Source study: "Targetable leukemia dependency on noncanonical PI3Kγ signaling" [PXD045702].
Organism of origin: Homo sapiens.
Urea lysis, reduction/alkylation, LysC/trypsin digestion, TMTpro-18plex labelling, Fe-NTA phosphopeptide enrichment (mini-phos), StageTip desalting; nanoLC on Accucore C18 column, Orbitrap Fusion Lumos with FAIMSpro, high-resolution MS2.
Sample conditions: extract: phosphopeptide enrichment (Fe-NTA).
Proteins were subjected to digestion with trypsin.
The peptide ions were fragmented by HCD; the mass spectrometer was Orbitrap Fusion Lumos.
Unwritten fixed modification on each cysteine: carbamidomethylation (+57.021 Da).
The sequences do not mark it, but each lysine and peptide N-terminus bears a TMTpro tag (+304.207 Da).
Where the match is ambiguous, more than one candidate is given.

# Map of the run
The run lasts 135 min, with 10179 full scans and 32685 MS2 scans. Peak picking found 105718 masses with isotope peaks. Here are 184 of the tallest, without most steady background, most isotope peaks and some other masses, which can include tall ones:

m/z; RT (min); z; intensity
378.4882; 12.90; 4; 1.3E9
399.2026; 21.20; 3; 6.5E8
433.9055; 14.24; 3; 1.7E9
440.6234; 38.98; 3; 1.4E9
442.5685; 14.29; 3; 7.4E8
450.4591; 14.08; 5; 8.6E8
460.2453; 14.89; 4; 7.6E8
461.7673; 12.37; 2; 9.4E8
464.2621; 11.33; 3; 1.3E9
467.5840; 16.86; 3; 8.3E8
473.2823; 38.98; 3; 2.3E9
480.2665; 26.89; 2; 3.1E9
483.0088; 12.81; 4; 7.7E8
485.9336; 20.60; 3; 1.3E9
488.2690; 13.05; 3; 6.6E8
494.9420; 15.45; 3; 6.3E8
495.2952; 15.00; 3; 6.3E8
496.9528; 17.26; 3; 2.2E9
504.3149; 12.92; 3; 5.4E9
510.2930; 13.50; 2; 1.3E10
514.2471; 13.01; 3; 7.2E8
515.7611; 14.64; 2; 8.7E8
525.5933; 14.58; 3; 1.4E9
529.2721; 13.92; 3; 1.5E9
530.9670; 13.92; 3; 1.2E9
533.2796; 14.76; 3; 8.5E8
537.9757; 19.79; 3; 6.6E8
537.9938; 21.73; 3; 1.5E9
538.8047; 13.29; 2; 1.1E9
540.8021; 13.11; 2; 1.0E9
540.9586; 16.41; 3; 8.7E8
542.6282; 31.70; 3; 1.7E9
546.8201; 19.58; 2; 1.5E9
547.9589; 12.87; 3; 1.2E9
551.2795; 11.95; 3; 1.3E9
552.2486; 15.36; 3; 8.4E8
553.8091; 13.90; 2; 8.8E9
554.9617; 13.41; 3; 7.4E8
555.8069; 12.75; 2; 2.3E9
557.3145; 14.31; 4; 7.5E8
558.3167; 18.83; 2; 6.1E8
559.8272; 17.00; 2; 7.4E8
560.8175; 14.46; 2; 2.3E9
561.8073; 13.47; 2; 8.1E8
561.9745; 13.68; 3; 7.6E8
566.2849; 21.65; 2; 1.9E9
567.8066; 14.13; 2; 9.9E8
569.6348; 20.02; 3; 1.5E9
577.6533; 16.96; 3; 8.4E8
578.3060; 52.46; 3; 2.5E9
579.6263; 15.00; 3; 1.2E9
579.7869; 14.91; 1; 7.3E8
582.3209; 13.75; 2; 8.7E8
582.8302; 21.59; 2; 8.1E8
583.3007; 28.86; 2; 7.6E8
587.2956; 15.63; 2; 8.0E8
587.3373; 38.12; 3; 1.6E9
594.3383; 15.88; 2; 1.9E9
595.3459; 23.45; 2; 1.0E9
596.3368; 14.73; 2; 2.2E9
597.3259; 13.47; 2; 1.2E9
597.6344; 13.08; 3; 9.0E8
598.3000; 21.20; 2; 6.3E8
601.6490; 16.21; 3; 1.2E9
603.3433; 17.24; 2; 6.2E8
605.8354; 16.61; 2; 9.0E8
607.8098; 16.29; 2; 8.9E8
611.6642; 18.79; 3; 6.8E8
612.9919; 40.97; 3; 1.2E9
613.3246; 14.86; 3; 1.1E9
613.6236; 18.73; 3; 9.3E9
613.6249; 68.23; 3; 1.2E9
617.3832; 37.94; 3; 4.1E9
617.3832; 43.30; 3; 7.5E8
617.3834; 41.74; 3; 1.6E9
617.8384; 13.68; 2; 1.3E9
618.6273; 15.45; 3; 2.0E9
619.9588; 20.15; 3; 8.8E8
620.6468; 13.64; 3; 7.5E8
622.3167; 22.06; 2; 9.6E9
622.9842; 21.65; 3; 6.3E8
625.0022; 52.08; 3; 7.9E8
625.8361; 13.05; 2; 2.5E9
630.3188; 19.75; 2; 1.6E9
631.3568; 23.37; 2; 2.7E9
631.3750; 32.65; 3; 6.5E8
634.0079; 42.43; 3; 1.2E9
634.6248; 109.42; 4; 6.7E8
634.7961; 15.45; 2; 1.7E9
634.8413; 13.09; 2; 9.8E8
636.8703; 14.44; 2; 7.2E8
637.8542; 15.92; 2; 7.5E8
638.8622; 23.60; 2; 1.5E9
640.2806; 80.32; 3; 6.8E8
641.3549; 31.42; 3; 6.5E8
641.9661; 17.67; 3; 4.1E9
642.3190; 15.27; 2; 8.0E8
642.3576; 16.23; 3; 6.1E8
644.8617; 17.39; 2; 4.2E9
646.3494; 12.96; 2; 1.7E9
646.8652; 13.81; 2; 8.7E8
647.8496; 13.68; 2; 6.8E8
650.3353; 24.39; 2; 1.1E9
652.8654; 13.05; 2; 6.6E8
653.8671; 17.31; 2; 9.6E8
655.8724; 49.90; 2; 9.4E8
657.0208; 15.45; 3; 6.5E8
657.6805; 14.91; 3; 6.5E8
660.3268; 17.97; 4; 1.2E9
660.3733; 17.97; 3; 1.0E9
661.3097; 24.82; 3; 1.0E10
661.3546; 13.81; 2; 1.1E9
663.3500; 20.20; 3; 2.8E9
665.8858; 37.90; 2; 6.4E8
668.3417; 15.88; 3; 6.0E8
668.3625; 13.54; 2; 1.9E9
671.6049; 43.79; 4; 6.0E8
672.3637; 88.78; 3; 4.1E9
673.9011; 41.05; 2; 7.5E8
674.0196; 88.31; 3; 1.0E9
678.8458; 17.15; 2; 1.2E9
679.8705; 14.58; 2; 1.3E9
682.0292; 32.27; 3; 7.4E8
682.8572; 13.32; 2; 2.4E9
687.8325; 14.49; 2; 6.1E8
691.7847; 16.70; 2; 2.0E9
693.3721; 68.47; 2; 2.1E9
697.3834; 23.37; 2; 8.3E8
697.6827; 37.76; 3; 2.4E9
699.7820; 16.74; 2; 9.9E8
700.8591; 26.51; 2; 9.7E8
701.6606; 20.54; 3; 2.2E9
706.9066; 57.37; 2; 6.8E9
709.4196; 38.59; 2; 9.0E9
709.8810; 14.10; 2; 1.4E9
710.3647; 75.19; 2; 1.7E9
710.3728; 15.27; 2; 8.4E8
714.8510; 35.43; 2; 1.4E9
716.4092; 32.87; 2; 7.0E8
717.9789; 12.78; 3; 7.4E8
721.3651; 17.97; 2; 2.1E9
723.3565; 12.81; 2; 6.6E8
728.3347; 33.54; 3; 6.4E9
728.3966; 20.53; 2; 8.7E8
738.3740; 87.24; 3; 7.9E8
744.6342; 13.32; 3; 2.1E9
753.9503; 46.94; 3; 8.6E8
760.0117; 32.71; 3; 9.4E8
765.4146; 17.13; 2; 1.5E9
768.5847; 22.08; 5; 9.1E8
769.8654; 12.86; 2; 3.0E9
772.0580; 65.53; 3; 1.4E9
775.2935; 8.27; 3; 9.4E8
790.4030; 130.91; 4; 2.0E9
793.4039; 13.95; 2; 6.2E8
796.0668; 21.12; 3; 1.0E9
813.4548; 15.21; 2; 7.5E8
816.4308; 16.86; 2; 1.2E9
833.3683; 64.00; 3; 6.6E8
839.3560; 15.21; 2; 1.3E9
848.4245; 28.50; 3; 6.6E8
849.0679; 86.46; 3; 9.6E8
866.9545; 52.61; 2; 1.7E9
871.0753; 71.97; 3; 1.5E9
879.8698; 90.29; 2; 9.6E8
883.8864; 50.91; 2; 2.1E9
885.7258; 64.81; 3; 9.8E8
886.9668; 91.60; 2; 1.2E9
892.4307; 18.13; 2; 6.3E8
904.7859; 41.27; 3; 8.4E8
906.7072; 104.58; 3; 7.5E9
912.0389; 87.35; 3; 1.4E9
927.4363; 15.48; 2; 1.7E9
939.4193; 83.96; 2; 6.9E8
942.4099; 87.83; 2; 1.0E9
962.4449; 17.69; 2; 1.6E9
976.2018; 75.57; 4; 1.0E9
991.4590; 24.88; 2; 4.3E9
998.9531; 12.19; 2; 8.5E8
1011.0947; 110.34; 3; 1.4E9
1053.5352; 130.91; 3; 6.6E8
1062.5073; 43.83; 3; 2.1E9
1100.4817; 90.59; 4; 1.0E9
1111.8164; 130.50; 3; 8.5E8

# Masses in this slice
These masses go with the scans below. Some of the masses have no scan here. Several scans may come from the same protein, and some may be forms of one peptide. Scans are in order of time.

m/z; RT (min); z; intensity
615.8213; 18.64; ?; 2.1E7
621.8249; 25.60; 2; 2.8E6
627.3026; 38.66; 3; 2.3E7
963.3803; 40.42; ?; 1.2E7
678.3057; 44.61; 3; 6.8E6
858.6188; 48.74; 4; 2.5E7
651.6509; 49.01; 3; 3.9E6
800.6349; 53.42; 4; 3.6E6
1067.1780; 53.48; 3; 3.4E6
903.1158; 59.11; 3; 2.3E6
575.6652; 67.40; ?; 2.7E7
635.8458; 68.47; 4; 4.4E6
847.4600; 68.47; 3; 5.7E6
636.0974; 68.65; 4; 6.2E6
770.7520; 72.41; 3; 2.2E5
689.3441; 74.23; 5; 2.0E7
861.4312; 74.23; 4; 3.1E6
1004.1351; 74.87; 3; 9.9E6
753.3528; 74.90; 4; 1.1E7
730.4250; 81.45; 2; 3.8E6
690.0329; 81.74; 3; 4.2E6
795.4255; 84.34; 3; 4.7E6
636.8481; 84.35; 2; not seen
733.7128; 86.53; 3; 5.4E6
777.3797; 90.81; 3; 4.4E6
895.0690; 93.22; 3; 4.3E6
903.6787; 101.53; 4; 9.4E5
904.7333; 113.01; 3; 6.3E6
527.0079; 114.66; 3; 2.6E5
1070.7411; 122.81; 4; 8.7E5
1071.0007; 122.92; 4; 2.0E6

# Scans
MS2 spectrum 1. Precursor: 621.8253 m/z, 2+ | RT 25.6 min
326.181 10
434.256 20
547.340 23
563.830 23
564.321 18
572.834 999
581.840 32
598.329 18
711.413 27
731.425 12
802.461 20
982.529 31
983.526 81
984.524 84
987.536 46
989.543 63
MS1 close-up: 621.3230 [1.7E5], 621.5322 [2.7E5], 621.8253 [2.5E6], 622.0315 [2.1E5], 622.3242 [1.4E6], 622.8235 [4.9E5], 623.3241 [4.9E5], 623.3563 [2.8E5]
Interpretation: ELPSAVS(+79.97)R
Confidence in the match: 99%
Lower-ranked matches: n/a
Source protein: Dynamin-1-like protein (DNM1L, O00429)
Ion assignments:
m/z 434.256: b1
m/z 547.340: b2
m/z 572.834: precursor-98^2
m/z 598.329: y6-98
m/z 711.413: y7-98
m/z 731.425: b4
m/z 802.461: b5

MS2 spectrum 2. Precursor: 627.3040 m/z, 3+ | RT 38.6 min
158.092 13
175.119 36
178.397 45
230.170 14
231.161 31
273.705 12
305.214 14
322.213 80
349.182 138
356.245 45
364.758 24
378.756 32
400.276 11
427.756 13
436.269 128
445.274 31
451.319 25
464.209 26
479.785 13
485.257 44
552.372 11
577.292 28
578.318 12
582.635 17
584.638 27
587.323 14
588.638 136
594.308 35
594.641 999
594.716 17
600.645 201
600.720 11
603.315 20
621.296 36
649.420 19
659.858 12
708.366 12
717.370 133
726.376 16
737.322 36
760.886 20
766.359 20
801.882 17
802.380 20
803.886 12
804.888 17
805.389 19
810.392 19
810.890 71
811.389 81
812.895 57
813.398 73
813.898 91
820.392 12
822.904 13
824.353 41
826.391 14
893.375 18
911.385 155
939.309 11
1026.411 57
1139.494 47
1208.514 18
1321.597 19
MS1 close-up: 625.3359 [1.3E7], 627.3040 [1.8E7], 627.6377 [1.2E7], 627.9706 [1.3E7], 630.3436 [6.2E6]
Interpretation: RLS(+79.97)LDSSCLDSSR
Confidence in the match: 99%
Lower-ranked matches: n/a
Source protein: Poly(A) polymerase gamma (PAPOLG, Q9BWT3)
Ion assignments:
m/z 158.092: y1-17
m/z 175.119: y1
m/z 231.161: b1^2
m/z 305.214: tag ion
m/z 322.213: b3-98^2
m/z 349.182: y3
m/z 378.756: b4-98^2
m/z 436.269: b5-98^2
m/z 464.209: y4
m/z 479.785: b6-98^2
m/z 485.257: b5^2
m/z 577.292: y5
m/z 594.641: precursor-98^3
m/z 603.315: b8-98^2
m/z 621.296: precursor-18^3
m/z 659.858: b9-98^2
m/z 717.370: b10-98^2
m/z 737.322: y6
m/z 760.886: b11-98^2
m/z 766.359: b10^2
m/z 824.353: y7
m/z 893.375: y8-18
m/z 911.385: y8
m/z 1026.411: y9
m/z 1139.494: y10
m/z 1208.514: y11-98
m/z 1321.597: y12-98

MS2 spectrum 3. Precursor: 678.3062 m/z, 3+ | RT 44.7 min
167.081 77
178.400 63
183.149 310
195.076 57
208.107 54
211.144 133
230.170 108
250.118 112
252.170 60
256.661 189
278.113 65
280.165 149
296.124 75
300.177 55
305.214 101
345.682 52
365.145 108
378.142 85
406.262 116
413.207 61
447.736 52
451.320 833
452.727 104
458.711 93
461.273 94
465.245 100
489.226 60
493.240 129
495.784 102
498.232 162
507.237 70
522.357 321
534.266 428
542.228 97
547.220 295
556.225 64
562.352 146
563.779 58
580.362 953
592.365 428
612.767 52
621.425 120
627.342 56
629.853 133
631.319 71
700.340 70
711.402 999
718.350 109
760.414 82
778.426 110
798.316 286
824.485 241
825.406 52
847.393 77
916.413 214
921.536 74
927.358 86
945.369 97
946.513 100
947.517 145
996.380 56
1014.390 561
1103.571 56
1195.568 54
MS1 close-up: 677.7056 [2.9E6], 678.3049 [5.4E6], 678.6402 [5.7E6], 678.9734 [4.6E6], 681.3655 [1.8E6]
Interpretation: CS(+79.97)PSES(+79.97)PLMEK
Confidence in the match: 99%
Lower-ranked matches: n/a
Source protein: Sodium-dependent phosphate transporter 1 (SLC20A1, Q8WUM9)
Ion assignments:
m/z 183.149: internal PL-28
m/z 211.144: internal PL
m/z 305.214: tag ion
m/z 378.142: internal S(+79.97)PL
m/z 451.320: y1
m/z 461.273: y5^2
m/z 465.245: b1
m/z 495.784: y6-98^2
m/z 534.266: b2-98
m/z 562.352: y2-18
m/z 580.362: y2
m/z 631.319: b3-98
m/z 711.402: y3
m/z 718.350: b4-98
m/z 798.316: b4-18
m/z 824.485: y4
m/z 847.393: b5-98
m/z 921.536: y5
m/z 927.358: b5-18
m/z 945.369: b5
m/z 1014.390: b6-98

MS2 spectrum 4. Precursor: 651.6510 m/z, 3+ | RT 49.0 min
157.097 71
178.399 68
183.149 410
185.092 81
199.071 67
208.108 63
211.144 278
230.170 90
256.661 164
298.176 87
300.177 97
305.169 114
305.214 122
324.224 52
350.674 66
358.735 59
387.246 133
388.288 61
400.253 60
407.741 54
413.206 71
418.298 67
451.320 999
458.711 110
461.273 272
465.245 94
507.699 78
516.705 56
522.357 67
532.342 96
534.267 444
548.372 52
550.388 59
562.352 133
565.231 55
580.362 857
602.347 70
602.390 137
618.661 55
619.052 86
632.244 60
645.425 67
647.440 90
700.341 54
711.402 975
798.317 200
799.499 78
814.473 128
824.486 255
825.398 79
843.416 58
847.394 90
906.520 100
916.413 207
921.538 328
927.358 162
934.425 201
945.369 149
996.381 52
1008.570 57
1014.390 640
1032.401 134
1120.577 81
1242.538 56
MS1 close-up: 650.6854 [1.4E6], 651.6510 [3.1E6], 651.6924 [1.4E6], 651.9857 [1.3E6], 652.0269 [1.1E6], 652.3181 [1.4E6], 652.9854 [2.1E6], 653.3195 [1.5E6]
Compared with scan 3, the neutral mass is about 79.97 Da lighter. Shared peaks include scan 3's b1, b5, y1, y2, y3, y4, y5 and y5^2.
Interpretation: CS(+79.97)PSESPLMEK
Confidence in the match: 99%
Lower-ranked matches: n/a
Source protein: Sodium-dependent phosphate transporter 1 (SLC20A1, Q8WUM9)
Ion assignments:
m/z 157.097: internal PS-28
m/z 183.149: internal PL-28
m/z 185.092: internal PS
m/z 211.144: internal PL
m/z 298.176: internal SPL
m/z 305.214: tag ion
m/z 451.320: y1
m/z 461.273: y5^2
m/z 465.245: b1
m/z 534.267: b2-98
m/z 562.352: y2-18
m/z 580.362: y2
m/z 632.244: b2
m/z 711.402: y3
m/z 798.317: b4-18
m/z 824.486: y4
m/z 847.394: b5-98
m/z 921.538: y5
m/z 927.358: b5-18
m/z 934.425: b6-98
m/z 945.369: b5
m/z 1008.570: y6
m/z 1014.390: b6-18
m/z 1032.401: b6
m/z 1120.577: y7-17
m/z 1242.538: b8

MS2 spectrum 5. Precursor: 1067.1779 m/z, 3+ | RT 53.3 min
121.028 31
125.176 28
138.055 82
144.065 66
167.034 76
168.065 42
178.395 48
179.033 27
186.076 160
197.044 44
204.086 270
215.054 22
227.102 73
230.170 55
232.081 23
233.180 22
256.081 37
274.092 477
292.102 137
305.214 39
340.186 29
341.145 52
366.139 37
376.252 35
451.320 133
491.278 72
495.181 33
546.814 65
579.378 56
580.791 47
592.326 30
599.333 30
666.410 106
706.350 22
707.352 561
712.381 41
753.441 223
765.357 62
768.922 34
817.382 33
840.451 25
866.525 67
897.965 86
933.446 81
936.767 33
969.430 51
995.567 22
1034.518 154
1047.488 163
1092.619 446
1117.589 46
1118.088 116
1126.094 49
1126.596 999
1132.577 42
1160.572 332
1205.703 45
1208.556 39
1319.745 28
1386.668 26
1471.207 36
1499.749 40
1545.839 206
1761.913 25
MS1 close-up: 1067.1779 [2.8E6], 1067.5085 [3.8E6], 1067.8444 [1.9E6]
Interpretation: ADTDPENLPEISSQK with O-linked sugar of composition HexNAc1Hex1NeuAc2 (+947.323 Da); the site is not settled
Confidence in the match: 90%
Lower-ranked matches: n/a
Source protein: Endoplasmic reticulum mannosyl-oligosaccharide 1,2-alpha-mannosidase (MAN1B1, Q9UKM7)
Ion assignments:
m/z 138.055: oxonium HexNAc fragment
m/z 144.065: oxonium HexNAc fragment
m/z 168.065: oxonium HexNAc-2H2O
m/z 186.076: oxonium HexNAc-H2O
m/z 204.086: oxonium HexNAc
m/z 227.102: internal PE
m/z 274.092: oxonium NeuAc-H2O
m/z 292.102: oxonium NeuAc
m/z 305.214: tag ion
m/z 340.186: internal LPE
m/z 341.145: internal PEN
m/z 366.139: oxonium HexHexNAc
m/z 376.252: b1
m/z 451.320: y1
m/z 491.278: b2
m/z 546.814: y7^2
m/z 579.378: y2
m/z 592.326: b3
m/z 666.410: y3
m/z 707.352: b4
m/z 753.441: y4
m/z 866.525: y5
m/z 933.446: b6
m/z 995.567: y6
m/z 1047.488: b7
m/z 1092.619: y7
m/z 1126.596: Y0^2
m/z 1132.577: a8
m/z 1160.572: b8
m/z 1205.703: y8
m/z 1319.745: y9
m/z 1386.668: b10
m/z 1499.749: b11
m/z 1545.839: y11
m/z 1761.913: y13

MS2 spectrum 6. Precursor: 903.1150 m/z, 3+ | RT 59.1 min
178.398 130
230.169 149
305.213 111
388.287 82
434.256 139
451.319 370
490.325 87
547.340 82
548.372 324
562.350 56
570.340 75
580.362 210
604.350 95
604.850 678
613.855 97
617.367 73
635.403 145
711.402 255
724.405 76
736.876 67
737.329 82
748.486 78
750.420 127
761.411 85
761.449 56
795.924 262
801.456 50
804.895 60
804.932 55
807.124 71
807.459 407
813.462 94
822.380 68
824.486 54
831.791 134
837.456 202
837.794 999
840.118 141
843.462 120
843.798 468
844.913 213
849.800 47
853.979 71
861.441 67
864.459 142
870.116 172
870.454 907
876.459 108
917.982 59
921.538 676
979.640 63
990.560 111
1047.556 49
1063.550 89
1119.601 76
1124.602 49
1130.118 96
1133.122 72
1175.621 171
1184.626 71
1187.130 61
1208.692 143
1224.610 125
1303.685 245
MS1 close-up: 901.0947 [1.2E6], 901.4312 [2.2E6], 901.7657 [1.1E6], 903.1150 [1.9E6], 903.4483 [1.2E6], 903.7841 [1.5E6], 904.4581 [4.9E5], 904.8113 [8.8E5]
Compared with scan 3, the neutral mass is about 674.43 Da heavier. Recurring here: that scan's y1, y2, y3, y4 and y5.
Interpretation: EIKCS(+79.97)PSES(+79.97)PLMEK
Confidence in the match: 85%
Lower-ranked matches: EIKCS(+79.97)PS(+79.97)ESPLMEK 10%
Same sequence; the site is what is uncertain.
Source protein: Sodium-dependent phosphate transporter 1 (SLC20A1, Q8WUM9)
Ion assignments for the first candidate:
m/z 305.213: tag ion
m/z 434.256: b1
m/z 451.319: y1
m/z 490.325: b3^2
m/z 547.340: b2
m/z 562.350: y2-18
m/z 570.340: b4^2
m/z 580.362: y2
m/z 604.850: b5-98^2
m/z 711.402: y3
m/z 736.876: b7-18^2
m/z 761.411: b8-98^2
m/z 807.459: y4-17
m/z 824.486: y4
m/z 844.913: b9-98^2
m/z 870.454: precursor-98^3
m/z 921.538: y5
m/z 979.640: b3
m/z 990.560: y6-98
m/z 1119.601: y7-98
m/z 1208.692: b5-98
m/z 1303.685: y9-98

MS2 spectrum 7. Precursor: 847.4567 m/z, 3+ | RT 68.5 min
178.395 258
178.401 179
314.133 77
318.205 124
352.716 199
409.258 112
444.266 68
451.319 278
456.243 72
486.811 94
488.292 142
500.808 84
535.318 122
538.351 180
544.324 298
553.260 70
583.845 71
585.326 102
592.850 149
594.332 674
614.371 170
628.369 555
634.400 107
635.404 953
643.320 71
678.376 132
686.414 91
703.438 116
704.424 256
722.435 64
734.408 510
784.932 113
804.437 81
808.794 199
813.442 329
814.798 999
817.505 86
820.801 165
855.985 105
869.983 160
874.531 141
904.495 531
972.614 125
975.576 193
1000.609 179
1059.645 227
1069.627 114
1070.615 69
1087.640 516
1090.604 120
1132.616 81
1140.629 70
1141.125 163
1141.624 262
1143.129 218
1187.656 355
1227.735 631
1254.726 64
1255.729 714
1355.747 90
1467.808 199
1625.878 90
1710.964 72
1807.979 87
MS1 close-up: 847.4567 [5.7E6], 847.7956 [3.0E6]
Interpretation: RELPSLSPAPDTGLS(+79.97)PSK
Confidence in the match: 99%
Lower-ranked matches: n/a
Source protein: Phosphatidylinositol 4-kinase beta (PI4KB, Q9UBF8)
Ion assignments:
m/z 314.133: internal PDT
m/z 318.205: y3^2
m/z 352.716: y4-98^2
m/z 409.258: y5-98^2
m/z 444.266: b5^2
m/z 451.319: y1
m/z 488.292: y7-98^2
m/z 500.808: b6^2
m/z 535.318: b7-18^2
m/z 538.351: y2
m/z 544.324: b7^2
m/z 583.845: b8-18^2
m/z 592.850: b8^2
m/z 594.332: y9-98^2
m/z 628.369: b9^2
m/z 635.404: y3
m/z 643.320: y9^2
m/z 678.376: y11-98^2
m/z 686.414: b3-17
m/z 703.438: b3
m/z 704.424: y4-98
m/z 734.408: b11^2
m/z 784.932: b12^2
m/z 804.437: b13-18^2
m/z 813.442: b13^2
m/z 814.798: precursor-98^3
m/z 817.505: y5-98
m/z 869.983: b14^2
m/z 874.531: y6-98
m/z 904.495: b15-98^2
m/z 972.614: a6
m/z 975.576: y7-98
m/z 1000.609: b6
m/z 1059.645: a7
m/z 1069.627: b7-18
m/z 1070.615: b7-17
m/z 1087.640: b7
m/z 1090.604: y8-98
m/z 1187.656: y9-98
m/z 1227.735: a9
m/z 1255.729: b9
m/z 1355.747: y11-98
m/z 1467.808: b11
m/z 1625.878: b13
m/z 1807.979: b15-98

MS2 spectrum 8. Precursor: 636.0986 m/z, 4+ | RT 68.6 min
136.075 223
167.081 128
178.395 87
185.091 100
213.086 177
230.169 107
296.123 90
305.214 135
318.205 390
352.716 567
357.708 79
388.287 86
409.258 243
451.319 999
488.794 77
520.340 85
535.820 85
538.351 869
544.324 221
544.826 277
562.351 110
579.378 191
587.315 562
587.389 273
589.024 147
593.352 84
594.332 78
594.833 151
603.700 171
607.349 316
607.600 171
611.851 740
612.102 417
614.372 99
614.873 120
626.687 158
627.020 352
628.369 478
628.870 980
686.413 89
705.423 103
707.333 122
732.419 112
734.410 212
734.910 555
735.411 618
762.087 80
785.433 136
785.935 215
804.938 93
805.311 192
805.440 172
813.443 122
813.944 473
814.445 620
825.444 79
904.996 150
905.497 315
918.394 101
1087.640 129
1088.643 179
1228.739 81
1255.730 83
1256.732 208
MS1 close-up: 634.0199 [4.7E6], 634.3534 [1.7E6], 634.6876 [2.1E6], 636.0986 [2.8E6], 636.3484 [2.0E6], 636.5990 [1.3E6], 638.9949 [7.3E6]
Interpretation: RELPSLSPAPDTGLS(+79.97)PSK picked at isotope +1
Confidence in the match: 90%
Lower-ranked matches: n/a
Source protein: Phosphatidylinositol 4-kinase beta (PI4KB, Q9UBF8)
Ion assignments:
m/z 305.214: tag ion
m/z 318.205: y3^2
m/z 352.716: y4-98^2
m/z 409.258: y5-98^2
m/z 451.319: y1
m/z 520.340: y2-18
m/z 538.351: y2
m/z 544.324: b7^2
m/z 544.826: b7^2 isotope
m/z 594.332: y9-98^2
m/z 594.833: y9-98^2 isotope
m/z 628.369: b9^2
m/z 628.870: b9^2 isotope
m/z 686.413: b3-17
m/z 734.410: b11^2
m/z 734.910: b11^2 isotope
m/z 735.411: b11^2 2nd isotope
m/z 813.443: b13^2
m/z 813.944: b13^2 isotope
m/z 814.445: b13^2 2nd isotope
m/z 1087.640: b7
m/z 1088.643: b7 isotope
m/z 1255.730: b9
m/z 1256.732: b9 isotope

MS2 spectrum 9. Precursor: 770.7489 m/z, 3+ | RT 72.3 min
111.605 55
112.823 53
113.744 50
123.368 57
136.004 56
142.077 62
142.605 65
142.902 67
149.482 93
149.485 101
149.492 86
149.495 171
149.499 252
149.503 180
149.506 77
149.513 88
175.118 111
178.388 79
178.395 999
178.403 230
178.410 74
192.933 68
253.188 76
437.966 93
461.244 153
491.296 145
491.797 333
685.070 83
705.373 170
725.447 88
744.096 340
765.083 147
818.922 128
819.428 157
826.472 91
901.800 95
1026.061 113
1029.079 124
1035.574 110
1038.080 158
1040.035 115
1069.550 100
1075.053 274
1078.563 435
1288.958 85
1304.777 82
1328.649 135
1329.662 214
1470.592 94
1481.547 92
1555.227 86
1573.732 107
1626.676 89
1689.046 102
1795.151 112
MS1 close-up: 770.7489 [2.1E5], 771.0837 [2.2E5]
Interpretation: no reliable match

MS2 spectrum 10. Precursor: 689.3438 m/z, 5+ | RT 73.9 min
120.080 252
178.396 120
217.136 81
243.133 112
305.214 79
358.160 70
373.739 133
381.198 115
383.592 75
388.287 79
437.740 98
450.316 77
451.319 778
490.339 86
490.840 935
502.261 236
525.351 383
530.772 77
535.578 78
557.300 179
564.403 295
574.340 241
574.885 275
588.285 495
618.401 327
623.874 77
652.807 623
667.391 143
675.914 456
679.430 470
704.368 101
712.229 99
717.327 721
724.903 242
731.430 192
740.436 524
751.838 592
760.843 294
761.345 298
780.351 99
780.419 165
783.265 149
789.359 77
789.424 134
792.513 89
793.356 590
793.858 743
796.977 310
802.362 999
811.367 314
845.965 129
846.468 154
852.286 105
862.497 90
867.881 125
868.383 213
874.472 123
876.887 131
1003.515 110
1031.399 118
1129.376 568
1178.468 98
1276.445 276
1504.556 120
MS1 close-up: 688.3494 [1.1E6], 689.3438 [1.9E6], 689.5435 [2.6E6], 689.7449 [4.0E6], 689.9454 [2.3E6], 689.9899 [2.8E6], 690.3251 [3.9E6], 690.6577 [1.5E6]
Interpretation: DHFGLEGDEESTMLEDSVS(+79.97)PKK
Confidence in the match: 99%
Lower-ranked matches: n/a
Source protein: Talin-1 (TLN1, Q9Y490)
Ion assignments:
m/z 120.080: immonium F
m/z 243.133: internal LE
m/z 305.214: tag ion
m/z 358.160: internal LED
m/z 381.198: b4^2
m/z 437.740: b5^2
m/z 451.319: y1
m/z 490.840: y3^2
m/z 502.261: b6^2
m/z 525.351: y4-98^2
m/z 530.772: b7^2
m/z 557.300: b2
m/z 574.340: y4^2
m/z 574.885: y5-98^2
m/z 588.285: b8^2
m/z 618.401: y6-98^2
m/z 623.874: y5^2
m/z 652.807: b9^2
m/z 667.391: y6^2
m/z 675.914: y7-98^2
m/z 704.368: b3
m/z 717.327: b10^2
m/z 724.903: y7^2
m/z 740.436: y8-98^2
m/z 751.838: b11-18^2
m/z 760.843: b11^2
m/z 761.345: b11^2 isotope
m/z 780.419: y8-18^2
m/z 789.424: y8^2
m/z 796.977: y9-98^2
m/z 802.362: b12-18^2
m/z 811.367: b12^2
m/z 845.965: y9^2
m/z 846.468: y9^2 isotope
m/z 862.497: y10-98^2
m/z 867.881: b13-18^2
m/z 868.383: b13-18^2 isotope
m/z 874.472: b5
m/z 876.887: b13^2
m/z 1003.515: b6

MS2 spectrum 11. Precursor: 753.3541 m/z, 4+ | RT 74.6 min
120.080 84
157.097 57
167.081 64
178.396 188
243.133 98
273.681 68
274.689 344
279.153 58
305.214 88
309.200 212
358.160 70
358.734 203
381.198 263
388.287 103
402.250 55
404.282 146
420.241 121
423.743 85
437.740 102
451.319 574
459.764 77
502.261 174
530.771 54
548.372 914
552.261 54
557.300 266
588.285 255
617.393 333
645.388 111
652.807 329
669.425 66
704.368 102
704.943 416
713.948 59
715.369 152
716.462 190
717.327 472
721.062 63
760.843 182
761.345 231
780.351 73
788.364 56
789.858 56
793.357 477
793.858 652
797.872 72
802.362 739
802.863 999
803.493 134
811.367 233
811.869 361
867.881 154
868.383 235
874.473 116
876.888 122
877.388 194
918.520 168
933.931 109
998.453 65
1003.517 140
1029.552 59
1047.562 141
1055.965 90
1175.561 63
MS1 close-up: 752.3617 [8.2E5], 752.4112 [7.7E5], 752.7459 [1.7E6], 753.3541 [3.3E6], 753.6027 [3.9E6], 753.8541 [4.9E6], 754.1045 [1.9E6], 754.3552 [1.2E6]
Relative to scan 10, this peptide measures about 432.30 Da lighter. The peaks in common include that scan's b7^2, b8^2, b9^2, b10^2, b11^2, b12^2, b13^2 and y1. Shifted by that mass, divided by the ion's charge: that scan's y3^2 to 274.689 (y2^2 here).
Interpretation: DHFGLEGDEESTMLEDSVS(+79.97)PK
Confidence in the match: 99%
Lower-ranked matches: n/a
Source protein: Talin-1 (TLN1, Q9Y490)
Ion assignments:
m/z 120.080: immonium F
m/z 243.133: internal LE
m/z 274.689: y2^2
m/z 279.153: b2^2
m/z 305.214: tag ion
m/z 309.200: y3-98^2
m/z 358.160: internal LED
m/z 358.734: y4-98^2
m/z 381.198: b4^2
m/z 402.250: y5-98^2
m/z 420.241: b1
m/z 437.740: b5^2
m/z 451.319: y1
m/z 459.764: y6-98^2
m/z 502.261: b6^2
m/z 530.771: b7^2
m/z 548.372: y2
m/z 557.300: b2
m/z 588.285: b8^2
m/z 617.393: y3-98
m/z 652.807: b9^2
m/z 704.368: b3
m/z 715.369: y3
m/z 716.462: y4-98
m/z 717.327: b10^2
m/z 760.843: b11^2
m/z 761.345: b11^2 isotope
m/z 802.362: b12-18^2
m/z 802.863: b12-18^2 isotope
m/z 803.493: y5-98
m/z 811.367: b12^2
m/z 811.869: b12^2 isotope
m/z 867.881: b13-18^2
m/z 868.383: b13-18^2 isotope
m/z 874.473: b5
m/z 876.888: b13^2
m/z 877.388: b13^2 isotope
m/z 918.520: y6-98
m/z 1003.517: b6
m/z 1047.562: y7-98
m/z 1175.561: b8

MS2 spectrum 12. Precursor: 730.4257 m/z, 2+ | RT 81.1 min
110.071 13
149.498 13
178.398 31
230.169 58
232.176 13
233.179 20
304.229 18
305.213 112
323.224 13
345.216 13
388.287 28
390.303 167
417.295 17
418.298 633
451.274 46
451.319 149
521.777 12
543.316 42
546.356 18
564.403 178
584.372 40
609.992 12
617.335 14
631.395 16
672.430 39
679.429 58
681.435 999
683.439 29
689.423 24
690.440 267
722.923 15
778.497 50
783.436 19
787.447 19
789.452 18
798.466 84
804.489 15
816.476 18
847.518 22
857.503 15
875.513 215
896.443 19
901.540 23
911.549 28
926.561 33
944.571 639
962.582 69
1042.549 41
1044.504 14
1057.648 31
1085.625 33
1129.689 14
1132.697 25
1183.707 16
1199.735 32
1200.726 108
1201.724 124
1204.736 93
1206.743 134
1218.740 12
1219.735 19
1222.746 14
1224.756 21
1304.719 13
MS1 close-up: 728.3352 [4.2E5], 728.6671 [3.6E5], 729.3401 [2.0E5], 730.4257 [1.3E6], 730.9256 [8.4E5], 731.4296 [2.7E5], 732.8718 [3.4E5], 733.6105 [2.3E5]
Interpretation: LPS(+79.97)VDLK
Confidence in the match: 99%
Lower-ranked matches: n/a
Source protein: Sodium-dependent phosphate transporter 1 (SLC20A1, Q8WUM9)
Ion assignments:
m/z 305.213: tag ion
m/z 390.303: a1
m/z 418.298: b1
m/z 451.319: y1
m/z 521.777: y6^2
m/z 564.403: y2
m/z 584.372: b3-98
m/z 679.429: y3
m/z 681.435: precursor-98^2
m/z 683.439: b4-98
m/z 778.497: y4
m/z 798.466: b5-98
m/z 847.518: y5-98
m/z 896.443: b5
m/z 911.549: b6-98
m/z 944.571: y6-98
m/z 1042.549: y6

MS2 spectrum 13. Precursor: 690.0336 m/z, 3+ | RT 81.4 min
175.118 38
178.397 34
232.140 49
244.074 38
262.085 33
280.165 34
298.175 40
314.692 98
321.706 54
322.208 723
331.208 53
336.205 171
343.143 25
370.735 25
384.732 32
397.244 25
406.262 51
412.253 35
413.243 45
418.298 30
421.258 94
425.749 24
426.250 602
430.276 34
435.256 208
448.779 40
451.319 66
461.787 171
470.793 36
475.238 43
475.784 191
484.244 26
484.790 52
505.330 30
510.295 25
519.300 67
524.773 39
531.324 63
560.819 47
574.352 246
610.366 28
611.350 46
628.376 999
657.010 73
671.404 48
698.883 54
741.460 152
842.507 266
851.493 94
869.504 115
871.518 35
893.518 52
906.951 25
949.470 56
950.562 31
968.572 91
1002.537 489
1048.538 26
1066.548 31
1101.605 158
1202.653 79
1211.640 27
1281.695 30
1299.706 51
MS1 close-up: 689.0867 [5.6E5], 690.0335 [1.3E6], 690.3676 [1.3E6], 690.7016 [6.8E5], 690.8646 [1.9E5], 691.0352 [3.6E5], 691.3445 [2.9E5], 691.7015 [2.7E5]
Interpretation: TVS(+79.97)PPTVCTIPTVVGR
Confidence in the match: 99%
Lower-ranked matches: n/a
Source protein: Poly(A) polymerase gamma (PAPOLG, Q9BWT3)
Ion assignments:
m/z 175.118: y1
m/z 232.140: y2
m/z 244.074: internal CT-18
m/z 262.085: internal CT
m/z 280.165: internal PTV-18
m/z 298.175: internal PTV
m/z 314.692: y6^2
m/z 331.208: y3
m/z 397.244: internal PTVV
m/z 406.262: b1
m/z 430.276: y4
m/z 505.330: b2
m/z 531.324: y5
m/z 574.352: b3-98
m/z 610.366: y6-18
m/z 611.350: y6-17
m/z 628.376: y6
m/z 671.404: b4-98
m/z 698.883: y13^2
m/z 741.460: y7
m/z 842.507: y8
m/z 869.504: b6-98
m/z 949.470: b6-18
m/z 968.572: b7-98
m/z 1002.537: y9
m/z 1048.538: b7-18
m/z 1066.548: b7
m/z 1101.605: y10
m/z 1202.653: y11
m/z 1281.695: y12-18
m/z 1299.706: y12

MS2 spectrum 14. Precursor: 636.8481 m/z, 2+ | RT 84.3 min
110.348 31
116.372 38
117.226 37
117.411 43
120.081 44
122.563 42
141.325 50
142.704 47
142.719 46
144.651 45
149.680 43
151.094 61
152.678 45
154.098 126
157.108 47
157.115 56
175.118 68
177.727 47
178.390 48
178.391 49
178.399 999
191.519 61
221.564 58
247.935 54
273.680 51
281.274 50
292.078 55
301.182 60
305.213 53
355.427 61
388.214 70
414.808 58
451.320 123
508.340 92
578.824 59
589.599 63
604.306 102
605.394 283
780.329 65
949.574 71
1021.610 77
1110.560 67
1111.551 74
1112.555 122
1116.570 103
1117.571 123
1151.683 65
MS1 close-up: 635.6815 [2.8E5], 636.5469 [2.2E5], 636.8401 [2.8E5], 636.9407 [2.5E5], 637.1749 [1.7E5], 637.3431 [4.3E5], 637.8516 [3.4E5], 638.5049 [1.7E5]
Interpretation: unidentified

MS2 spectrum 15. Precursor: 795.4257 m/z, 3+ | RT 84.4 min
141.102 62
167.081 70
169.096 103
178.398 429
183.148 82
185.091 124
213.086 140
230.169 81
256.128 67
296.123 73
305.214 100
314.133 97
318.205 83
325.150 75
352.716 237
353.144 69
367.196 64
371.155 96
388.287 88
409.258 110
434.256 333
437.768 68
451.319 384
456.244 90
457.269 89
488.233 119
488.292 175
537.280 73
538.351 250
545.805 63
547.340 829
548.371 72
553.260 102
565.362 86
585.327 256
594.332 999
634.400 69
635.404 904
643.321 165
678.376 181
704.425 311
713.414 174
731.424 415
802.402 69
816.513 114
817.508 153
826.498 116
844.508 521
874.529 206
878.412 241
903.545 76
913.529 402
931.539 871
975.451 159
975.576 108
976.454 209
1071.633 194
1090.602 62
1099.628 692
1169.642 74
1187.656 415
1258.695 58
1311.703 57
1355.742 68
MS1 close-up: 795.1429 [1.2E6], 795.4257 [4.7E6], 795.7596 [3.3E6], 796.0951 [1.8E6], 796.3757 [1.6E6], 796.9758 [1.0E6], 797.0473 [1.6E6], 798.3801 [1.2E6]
Compared with scan 7, the neutral mass is about 156.09 Da lighter. The peaks in common include scan 7's y1, y2, y3, y3^2 and y9^2. Shifted by that mass: that scan's b3 to 547.340 (b2 here), b6 to 844.508 (b5 here), b7 to 931.539 (b6 here), b9 to 1099.628 (b8 here), b11 to 1311.703 (b10 here).
Interpretation: ELPSLSPAPDTGLS(+79.97)PSK
Confidence in the match: 99%
Lower-ranked matches: n/a
Source protein: Phosphatidylinositol 4-kinase beta (PI4KB, Q9UBF8)
Ion assignments:
m/z 141.102: internal PA-28
m/z 167.081: internal PS-18
m/z 169.096: internal PA
m/z 185.091: internal PS
m/z 213.086: internal PD
m/z 256.128: internal SPA
m/z 296.123: internal PDT-18
m/z 305.214: tag ion
m/z 314.133: internal PDT
m/z 318.205: y3^2
m/z 352.716: y4-98^2
m/z 371.155: internal PDTG
m/z 409.258: y5-98^2
m/z 434.256: b1
m/z 437.768: y6-98^2
m/z 451.319: y1
m/z 488.292: y7-98^2
m/z 537.280: y7^2
m/z 538.351: y2
m/z 545.805: y8-98^2
m/z 547.340: b2
m/z 594.332: y9-98^2
m/z 635.404: y3
m/z 643.321: y9^2
m/z 678.376: y11-98^2
m/z 704.425: y4-98
m/z 713.414: b4-18
m/z 731.424: b4
m/z 802.402: y4
m/z 816.513: a5
m/z 817.508: y5-98
m/z 826.498: b5-18
m/z 844.508: b5
m/z 874.529: y6-98
m/z 903.545: a6
m/z 913.529: b6-18
m/z 931.539: b6
m/z 975.576: y7-98
m/z 1071.633: a8
m/z 1090.602: y8-98
m/z 1099.628: b8
m/z 1187.656: y9-98
m/z 1258.695: y10-98
m/z 1311.703: b10
m/z 1355.742: y11-98

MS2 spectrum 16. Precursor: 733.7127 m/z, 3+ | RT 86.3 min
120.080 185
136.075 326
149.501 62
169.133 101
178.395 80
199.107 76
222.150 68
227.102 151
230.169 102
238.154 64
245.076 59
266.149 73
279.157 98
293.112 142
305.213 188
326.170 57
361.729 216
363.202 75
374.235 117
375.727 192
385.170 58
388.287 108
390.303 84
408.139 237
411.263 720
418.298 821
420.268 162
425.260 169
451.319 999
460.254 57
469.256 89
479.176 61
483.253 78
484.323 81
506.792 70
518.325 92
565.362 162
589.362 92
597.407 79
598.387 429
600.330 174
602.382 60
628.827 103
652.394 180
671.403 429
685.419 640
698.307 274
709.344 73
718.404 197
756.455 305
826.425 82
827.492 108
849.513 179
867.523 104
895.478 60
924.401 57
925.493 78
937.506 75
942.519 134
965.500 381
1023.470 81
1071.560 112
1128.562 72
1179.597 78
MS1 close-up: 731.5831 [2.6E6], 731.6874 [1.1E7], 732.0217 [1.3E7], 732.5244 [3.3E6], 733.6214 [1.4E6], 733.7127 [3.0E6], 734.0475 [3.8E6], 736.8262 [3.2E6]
Interpretation: LPSS(+79.97)PVYEDAASFK
Confidence in the match: 98%
Lower-ranked matches: n/a
Source protein: Src substrate cortactin (CTTN, Q14247)
Ion assignments:
m/z 120.080: immonium F
m/z 136.075: immonium Y
m/z 245.076: internal ED
m/z 293.112: internal YE
m/z 305.213: tag ion
m/z 390.303: a1
m/z 408.139: internal YED
m/z 418.298: b1
m/z 451.319: y1
m/z 479.176: internal YEDA
m/z 598.387: y2
m/z 602.382: b3
m/z 671.403: b4-98
m/z 685.419: y3
m/z 756.455: y4
m/z 827.492: y5
m/z 867.523: b6-98
m/z 925.493: y6-17
m/z 937.506: a6
m/z 942.519: y6
m/z 965.500: b6
m/z 1071.560: y7
m/z 1128.562: b7

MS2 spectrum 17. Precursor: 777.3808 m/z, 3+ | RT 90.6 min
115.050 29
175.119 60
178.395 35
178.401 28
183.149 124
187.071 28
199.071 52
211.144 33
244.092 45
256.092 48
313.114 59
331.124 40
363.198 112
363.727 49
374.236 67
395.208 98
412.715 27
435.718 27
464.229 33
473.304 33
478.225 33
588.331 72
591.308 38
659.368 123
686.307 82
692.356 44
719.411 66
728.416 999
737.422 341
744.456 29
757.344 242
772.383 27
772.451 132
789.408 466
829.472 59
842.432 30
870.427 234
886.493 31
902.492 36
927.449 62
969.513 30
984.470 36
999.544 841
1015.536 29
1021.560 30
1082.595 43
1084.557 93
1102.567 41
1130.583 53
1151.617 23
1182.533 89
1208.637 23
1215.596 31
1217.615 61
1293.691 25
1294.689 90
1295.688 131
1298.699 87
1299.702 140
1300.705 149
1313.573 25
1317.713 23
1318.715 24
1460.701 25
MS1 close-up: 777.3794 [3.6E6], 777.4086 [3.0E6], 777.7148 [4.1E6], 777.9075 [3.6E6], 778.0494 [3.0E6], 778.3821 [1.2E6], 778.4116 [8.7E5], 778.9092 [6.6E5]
Interpretation: S(+79.97)VDAIGGESMPIPTIDTSR
Confidence in the match: 99%
Lower-ranked matches: n/a
Source protein: Poly(A) polymerase gamma (PAPOLG, Q9BWT3)
Ion assignments:
m/z 115.050: internal GG
m/z 175.119: y1
m/z 183.149: internal PI-28
m/z 187.071: internal DA
m/z 211.144: internal PI
m/z 244.092: internal GGE
m/z 331.124: internal GGES
m/z 363.198: y3
m/z 395.208: y7^2
m/z 473.304: b2-98
m/z 478.225: y4
m/z 588.331: b3-98
m/z 591.308: y5
m/z 659.368: b4-98
m/z 686.307: b3
m/z 692.356: y6
m/z 757.344: b4
m/z 772.383: y7-17
m/z 772.451: b5-98
m/z 789.408: y7
m/z 829.472: b6-98
m/z 842.432: a5
m/z 870.427: b5
m/z 886.493: b7-98
m/z 902.492: y8
m/z 927.449: b6
m/z 984.470: b7
m/z 999.544: y9
m/z 1015.536: b8-98
m/z 1102.567: b9-98
m/z 1130.583: y10
m/z 1182.533: b9-18
m/z 1217.615: y11
m/z 1313.573: b10-18
m/z 1460.701: y14

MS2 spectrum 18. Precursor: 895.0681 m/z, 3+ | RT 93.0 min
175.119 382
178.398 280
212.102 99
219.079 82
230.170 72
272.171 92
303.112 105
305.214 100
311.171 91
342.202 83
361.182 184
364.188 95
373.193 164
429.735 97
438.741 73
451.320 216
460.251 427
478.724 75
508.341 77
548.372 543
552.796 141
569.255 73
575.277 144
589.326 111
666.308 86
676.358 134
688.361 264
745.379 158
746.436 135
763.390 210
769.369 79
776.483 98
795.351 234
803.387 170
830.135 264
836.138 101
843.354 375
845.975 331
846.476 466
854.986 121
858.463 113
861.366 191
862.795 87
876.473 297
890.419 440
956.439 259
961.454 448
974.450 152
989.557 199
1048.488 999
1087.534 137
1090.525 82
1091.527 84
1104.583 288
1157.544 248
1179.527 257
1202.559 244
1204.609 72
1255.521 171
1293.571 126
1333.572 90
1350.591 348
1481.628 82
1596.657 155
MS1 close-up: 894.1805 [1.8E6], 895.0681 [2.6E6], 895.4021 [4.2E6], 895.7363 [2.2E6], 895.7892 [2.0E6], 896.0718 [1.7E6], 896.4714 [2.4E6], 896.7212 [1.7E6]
Interpretation: SQS(+79.97)SSLLDMGNMSASDLDVADR
Confidence in the match: 55%
Lower-ranked matches: S(+79.97)QSSSLLDMGNMSASDLDVADR 40%
Same sequence; the site is what is uncertain.
Source protein: Isoform 2 of Exocyst complex component 1 (EXOC1, Q9NV70-2) (or a close relative)
Ion assignments for the first candidate:
m/z 175.119: y1
m/z 219.079: internal MS
m/z 303.112: internal MGN
m/z 305.214: tag ion
m/z 342.202: internal LLD
m/z 361.182: y3
m/z 460.251: y4
m/z 575.277: y5
m/z 589.326: b3-98
m/z 676.358: b4-98
m/z 688.361: y6
m/z 763.390: b5-98
m/z 803.387: y7
m/z 843.354: b5-18
m/z 861.366: b5
m/z 876.473: b6-98
m/z 890.419: y8
m/z 956.439: b6-18
m/z 961.454: y9
m/z 974.450: b6
m/z 989.557: b7-98
m/z 1048.488: y10
m/z 1087.534: b7
m/z 1104.583: b8-98
m/z 1179.527: y11
m/z 1202.559: b8
m/z 1293.571: y12
m/z 1333.572: y13-17
m/z 1350.591: y13
m/z 1481.628: y14
m/z 1596.657: y15

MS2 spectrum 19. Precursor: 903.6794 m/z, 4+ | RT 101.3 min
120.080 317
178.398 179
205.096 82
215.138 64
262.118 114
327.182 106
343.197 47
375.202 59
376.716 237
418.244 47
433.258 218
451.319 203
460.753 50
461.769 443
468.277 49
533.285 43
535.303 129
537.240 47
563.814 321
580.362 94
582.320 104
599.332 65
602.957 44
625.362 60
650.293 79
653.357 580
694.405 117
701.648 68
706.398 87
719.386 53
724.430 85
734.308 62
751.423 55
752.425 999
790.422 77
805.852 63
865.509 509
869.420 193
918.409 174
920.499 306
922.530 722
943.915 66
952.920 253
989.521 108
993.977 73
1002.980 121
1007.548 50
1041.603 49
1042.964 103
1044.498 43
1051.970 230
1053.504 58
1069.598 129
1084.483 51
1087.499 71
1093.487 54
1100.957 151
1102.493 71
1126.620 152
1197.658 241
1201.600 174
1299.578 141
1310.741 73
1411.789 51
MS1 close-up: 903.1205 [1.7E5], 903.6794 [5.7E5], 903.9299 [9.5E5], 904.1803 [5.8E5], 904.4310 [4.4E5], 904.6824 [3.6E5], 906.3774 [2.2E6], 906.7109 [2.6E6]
Interpretation: YNAVLGFGALTPTS(+79.97)PQSSHPDS(+79.97)PENEK
Confidence in the match: 98%
Lower-ranked matches: n/a
Source protein: PHD finger protein 21A (PHF21A, Q96BD5)
Ion assignments:
m/z 120.080: immonium F
m/z 205.096: internal GF
m/z 215.138: internal LT
m/z 262.118: internal GFG
m/z 343.197: internal GALT
m/z 375.202: internal LGFG
m/z 451.319: y1
m/z 460.753: y5^2
m/z 468.277: b1
m/z 537.240: internal PQSSH
m/z 580.362: y2
m/z 582.320: b2
m/z 625.362: a3
m/z 650.293: y8^2
m/z 653.357: b3
m/z 694.405: y3
m/z 724.430: a4
m/z 734.308: y16^3
m/z 752.425: b4
m/z 805.852: y11^2
m/z 865.509: b5
m/z 869.420: y13-98^2
m/z 918.409: y13^2
m/z 920.499: y5
m/z 922.530: b6
m/z 952.920: y14-98^2
m/z 989.521: y6-98
m/z 1041.603: a7
m/z 1051.970: y16-98^2
m/z 1069.598: b7
m/z 1087.499: y6
m/z 1100.957: y16^2
m/z 1102.493: y17-98^2
m/z 1126.620: b8
m/z 1197.658: b9
m/z 1201.600: y8-98
m/z 1299.578: y8
m/z 1310.741: b10
m/z 1411.789: b11

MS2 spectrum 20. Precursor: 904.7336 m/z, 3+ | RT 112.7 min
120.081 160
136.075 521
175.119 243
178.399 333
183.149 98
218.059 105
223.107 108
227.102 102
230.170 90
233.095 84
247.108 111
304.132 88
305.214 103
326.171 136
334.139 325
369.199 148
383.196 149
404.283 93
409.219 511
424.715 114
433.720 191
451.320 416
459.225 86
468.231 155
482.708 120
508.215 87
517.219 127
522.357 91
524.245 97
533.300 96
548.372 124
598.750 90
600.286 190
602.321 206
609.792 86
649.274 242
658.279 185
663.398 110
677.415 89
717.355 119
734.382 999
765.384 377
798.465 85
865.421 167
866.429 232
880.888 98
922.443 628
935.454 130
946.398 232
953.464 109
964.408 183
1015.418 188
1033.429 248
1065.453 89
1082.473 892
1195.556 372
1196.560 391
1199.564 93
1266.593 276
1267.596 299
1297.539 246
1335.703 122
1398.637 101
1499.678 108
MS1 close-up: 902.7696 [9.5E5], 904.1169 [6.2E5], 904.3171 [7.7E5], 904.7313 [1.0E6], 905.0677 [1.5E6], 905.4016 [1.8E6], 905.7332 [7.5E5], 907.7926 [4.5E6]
Interpretation: NNS(+79.97)YTSYTMAICGMPLDSFR
Confidence in the match: 99%
Lower-ranked matches: n/a
Source protein: Sodium-dependent phosphate transporter 1 (SLC20A1, Q8WUM9)
Ion assignments:
m/z 120.081: immonium F
m/z 136.075: immonium Y
m/z 175.119: y1
m/z 218.059: internal CG
m/z 233.095: internal TM
m/z 304.132: internal TMA
m/z 305.214: tag ion
m/z 326.171: internal PLD
m/z 409.219: y3
m/z 524.245: y4
m/z 533.300: b2
m/z 602.321: b3-98
m/z 717.355: y6-17
m/z 734.382: y6
m/z 765.384: b4-98
m/z 865.421: y7
m/z 866.429: b5-98
m/z 922.443: y8
m/z 946.398: b5-18
m/z 953.464: b6-98
m/z 964.408: b5
m/z 1033.429: b6-18
m/z 1065.453: y9-17
m/z 1082.473: y9
m/z 1195.556: y10
m/z 1196.560: y10 isotope
m/z 1266.593: y11
m/z 1267.596: y11 isotope
m/z 1297.539: b8-18

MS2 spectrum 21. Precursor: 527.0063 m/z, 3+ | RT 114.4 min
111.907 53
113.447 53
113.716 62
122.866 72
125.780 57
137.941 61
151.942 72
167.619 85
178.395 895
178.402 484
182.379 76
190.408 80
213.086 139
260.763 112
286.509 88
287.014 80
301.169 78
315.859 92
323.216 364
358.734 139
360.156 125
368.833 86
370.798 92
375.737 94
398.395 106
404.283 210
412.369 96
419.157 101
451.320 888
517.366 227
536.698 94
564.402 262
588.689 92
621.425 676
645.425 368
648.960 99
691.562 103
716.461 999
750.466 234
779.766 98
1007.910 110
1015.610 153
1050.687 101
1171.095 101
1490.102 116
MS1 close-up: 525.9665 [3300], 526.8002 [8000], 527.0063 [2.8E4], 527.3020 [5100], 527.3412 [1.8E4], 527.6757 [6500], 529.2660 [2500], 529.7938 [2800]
Interpretation: VLQALEGLK
Confidence in the match: 99%
Lower-ranked matches: n/a
Source protein: Small ribosomal subunit protein eS19 (RPS19, P39019)
Ion assignments:
m/z 375.737: y4^2
m/z 404.283: b1
m/z 451.320: y1
m/z 517.366: b2
m/z 564.402: y2
m/z 621.425: y3
m/z 645.425: b3
m/z 716.461: b4
m/z 750.466: y4
m/z 1015.610: b7

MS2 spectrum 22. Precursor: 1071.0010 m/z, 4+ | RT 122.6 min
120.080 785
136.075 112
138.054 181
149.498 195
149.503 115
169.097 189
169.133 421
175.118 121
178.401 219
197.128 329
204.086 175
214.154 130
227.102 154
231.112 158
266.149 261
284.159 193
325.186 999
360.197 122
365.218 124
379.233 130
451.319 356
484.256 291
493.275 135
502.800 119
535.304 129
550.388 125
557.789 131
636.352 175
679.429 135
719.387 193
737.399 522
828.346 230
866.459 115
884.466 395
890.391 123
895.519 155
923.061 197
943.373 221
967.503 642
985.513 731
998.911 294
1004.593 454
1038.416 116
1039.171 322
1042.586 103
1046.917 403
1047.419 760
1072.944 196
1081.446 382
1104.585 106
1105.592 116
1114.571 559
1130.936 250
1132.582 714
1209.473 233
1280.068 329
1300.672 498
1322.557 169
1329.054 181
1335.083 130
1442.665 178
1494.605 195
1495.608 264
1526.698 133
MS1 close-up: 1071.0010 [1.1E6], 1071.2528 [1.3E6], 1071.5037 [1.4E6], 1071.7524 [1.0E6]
Interpretation: TETTFTFPAPVQPVSLPS(+79.97)PTSTDGDIHEDFCSVCR picked at isotope +1
Confidence in the match: 55%
Lower-ranked matches: TETTFTFPAPVQPVSLPSPTS(+79.97)TDGDIHEDFCSVCR picked at isotope +1 15%; TETTFTFPAPVQPVSLPSPTST(+79.97)DGDIHEDFCSVCR picked at isotope +1 5%; TETTFTFPAPVQPVSLPSPT(+79.97)STDGDIHEDFCSVCR picked at isotope +1 5%
Same sequence; the site is what is uncertain.
Source protein: PHD finger protein 21A (PHF21A, Q96BD5)
Ion assignments for the first candidate:
m/z 120.080: immonium F
m/z 169.097: internal PA
m/z 169.133: internal PV-28
m/z 175.118: y1
m/z 197.128: internal PV
m/z 266.149: internal PAP
m/z 284.159: internal PVS
m/z 325.186: internal PVQ
m/z 365.218: internal PAPV
m/z 493.275: internal PAPVQ
m/z 535.304: b2
m/z 636.352: b3
m/z 719.387: b4-18
m/z 737.399: b4
m/z 828.346: y6
m/z 866.459: b5-18
m/z 884.466: b5
m/z 943.373: y7
m/z 967.503: b6-18
m/z 985.513: b6
m/z 1081.446: y19-98^2
m/z 1104.585: a7
m/z 1105.592: a7 isotope
m/z 1114.571: b7-18
m/z 1132.582: b7
m/z 1209.473: y9
m/z 1300.672: b9
m/z 1322.557: y10
m/z 1494.605: y12
m/z 1495.608: y12 isotope

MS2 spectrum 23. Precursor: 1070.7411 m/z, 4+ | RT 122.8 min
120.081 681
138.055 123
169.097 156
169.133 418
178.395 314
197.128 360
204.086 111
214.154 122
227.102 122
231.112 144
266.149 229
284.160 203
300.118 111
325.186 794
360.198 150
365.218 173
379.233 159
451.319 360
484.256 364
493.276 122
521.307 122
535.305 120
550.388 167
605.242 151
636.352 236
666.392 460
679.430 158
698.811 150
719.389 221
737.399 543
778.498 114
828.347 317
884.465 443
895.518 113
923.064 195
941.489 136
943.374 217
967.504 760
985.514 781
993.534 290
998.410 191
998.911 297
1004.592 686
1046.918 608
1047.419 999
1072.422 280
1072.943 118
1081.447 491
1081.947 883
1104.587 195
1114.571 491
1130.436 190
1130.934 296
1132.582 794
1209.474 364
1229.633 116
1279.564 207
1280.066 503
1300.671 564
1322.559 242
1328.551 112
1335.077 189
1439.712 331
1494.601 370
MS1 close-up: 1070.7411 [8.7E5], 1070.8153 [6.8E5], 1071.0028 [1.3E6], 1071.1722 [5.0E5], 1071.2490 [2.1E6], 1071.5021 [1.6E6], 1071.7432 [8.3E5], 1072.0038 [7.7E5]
Interpretation: TETTFTFPAPVQPVSLPS(+79.97)PTSTDGDIHEDFCSVCR
Confidence in the match: 90%
Lower-ranked matches: n/a
Source protein: PHD finger protein 21A (PHF21A, Q96BD5)
Ion assignments:
m/z 120.081: immonium F
m/z 169.097: internal PA
m/z 169.133: internal PV-28
m/z 197.128: internal PV
m/z 266.149: internal PAP
m/z 284.160: internal PVS
m/z 325.186: internal PVQ
m/z 365.218: internal PAPV
m/z 493.276: internal PAPVQ
m/z 521.307: internal PVQPV
m/z 535.305: b2
m/z 605.242: y9^2
m/z 636.352: b3
m/z 719.389: b4-18
m/z 737.399: b4
m/z 828.347: y6
m/z 884.465: b5
m/z 943.374: y7
m/z 967.504: b6-18
m/z 985.514: b6
m/z 998.410: y17^2
m/z 998.911: y17^2 isotope
m/z 1072.422: y8
m/z 1081.447: y19-98^2
m/z 1081.947: y19-98^2 isotope
m/z 1104.587: a7
m/z 1114.571: b7-18
m/z 1130.436: y19^2
m/z 1130.934: y19^2 isotope
m/z 1132.582: b7
m/z 1209.474: y9
m/z 1229.633: b8
m/z 1279.564: y23-98^2
m/z 1280.066: y23-98^2 isotope
m/z 1300.671: b9
m/z 1322.559: y10
m/z 1328.551: y23^2
m/z 1494.601: y12

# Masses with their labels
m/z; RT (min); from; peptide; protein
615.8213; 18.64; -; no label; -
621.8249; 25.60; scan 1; ELPSAVS(+79.97)R; DNM1L
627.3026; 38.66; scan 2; RLS(+79.97)LDSSCLDSSR; PAPOLG
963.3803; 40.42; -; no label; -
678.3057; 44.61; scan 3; CS(+79.97)PSES(+79.97)PLMEK; SLC20A1
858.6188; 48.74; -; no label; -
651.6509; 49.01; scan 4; CS(+79.97)PSESPLMEK; SLC20A1
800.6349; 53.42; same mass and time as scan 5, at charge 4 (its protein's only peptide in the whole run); ADTDPENLPEISSQK with O-linked sugar of composition HexNAc1Hex1NeuAc2 (+947.323 Da); the site is not settled; MAN1B1 (rests on one peptide)
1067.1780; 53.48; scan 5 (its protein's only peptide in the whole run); ADTDPENLPEISSQK + O-linked sugar of composition HexNAc1Hex1NeuAc2 (+947.323 Da) (site open); MAN1B1 (rests on one peptide)
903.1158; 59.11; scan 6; EIKCS(+79.97)PSES(+79.97)PLMEK (site uncertain); SLC20A1
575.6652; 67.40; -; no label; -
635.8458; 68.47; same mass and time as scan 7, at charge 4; RELPSLSPAPDTGLS(+79.97)PSK; PI4KB
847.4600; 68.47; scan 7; RELPSLSPAPDTGLS(+79.97)PSK; PI4KB
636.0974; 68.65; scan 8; RELPSLSPAPDTGLS(+79.97)PSK picked at isotope +1; PI4KB
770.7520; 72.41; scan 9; no label; -
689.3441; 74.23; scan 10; DHFGLEGDEESTMLEDSVS(+79.97)PKK; TLN1
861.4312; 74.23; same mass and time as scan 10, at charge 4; DHFGLEGDEESTMLEDSVS(+79.97)PKK; TLN1
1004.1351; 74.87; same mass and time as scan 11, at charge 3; DHFGLEGDEESTMLEDSVS(+79.97)PK; TLN1
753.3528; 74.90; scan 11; DHFGLEGDEESTMLEDSVS(+79.97)PK; TLN1
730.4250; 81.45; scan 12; LPS(+79.97)VDLK; SLC20A1
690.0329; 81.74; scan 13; TVS(+79.97)PPTVCTIPTVVGR; PAPOLG
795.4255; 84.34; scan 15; ELPSLSPAPDTGLS(+79.97)PSK; PI4KB
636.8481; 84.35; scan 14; no label; -
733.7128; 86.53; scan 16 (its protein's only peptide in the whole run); LPSS(+79.97)PVYEDAASFK; CTTN (rests on one peptide)
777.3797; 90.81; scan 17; S(+79.97)VDAIGGESMPIPTIDTSR; PAPOLG
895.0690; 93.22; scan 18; SQS(+79.97)SSLLDMGNMSASDLDVADR (site uncertain); EXOC1 (or a close relative)
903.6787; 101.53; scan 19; YNAVLGFGALTPTS(+79.97)PQSSHPDS(+79.97)PENEK; PHF21A
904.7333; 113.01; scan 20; NNS(+79.97)YTSYTMAICGMPLDSFR; SLC20A1
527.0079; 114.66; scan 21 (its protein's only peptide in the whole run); VLQALEGLK; RPS19 (rests on one peptide)
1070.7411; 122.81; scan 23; TETTFTFPAPVQPVSLPS(+79.97)PTSTDGDIHEDFCSVCR; PHF21A
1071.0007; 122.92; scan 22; TETTFTFPAPVQPVSLPS(+79.97)PTSTDGDIHEDFCSVCR picked at isotope +1 (site uncertain); PHF21A

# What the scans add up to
- Scans 2, 13 and 17: 3 peptides of Poly(A) polymerase gamma (PAPOLG, Q9BWT3). These scans cover residues 523-535, 597-612 and 684-702 of its 736 residues.
- Scans 3, 4, 6, 12 and 20: 4 peptides of Sodium-dependent phosphate transporter 1 (SLC20A1, Q8WUM9). These scans cover residues 261-274, 333-339 and 415-434 of its 679 residues.
- Scans 7, 8 and 15: 2 peptides of Phosphatidylinositol 4-kinase beta (PI4KB, Q9UBF8). These scans cover residues 252-269 of its 816 residues.
- Scans 10 and 11: 2 peptides of Talin-1 (TLN1, Q9Y490). These scans cover residues 407-428 of its 2541 residues.
- Scans 19, 22 and 23: 2 peptides of PHD finger protein 21A (PHF21A, Q96BD5). These scans cover residues 434-495 of its 680 residues.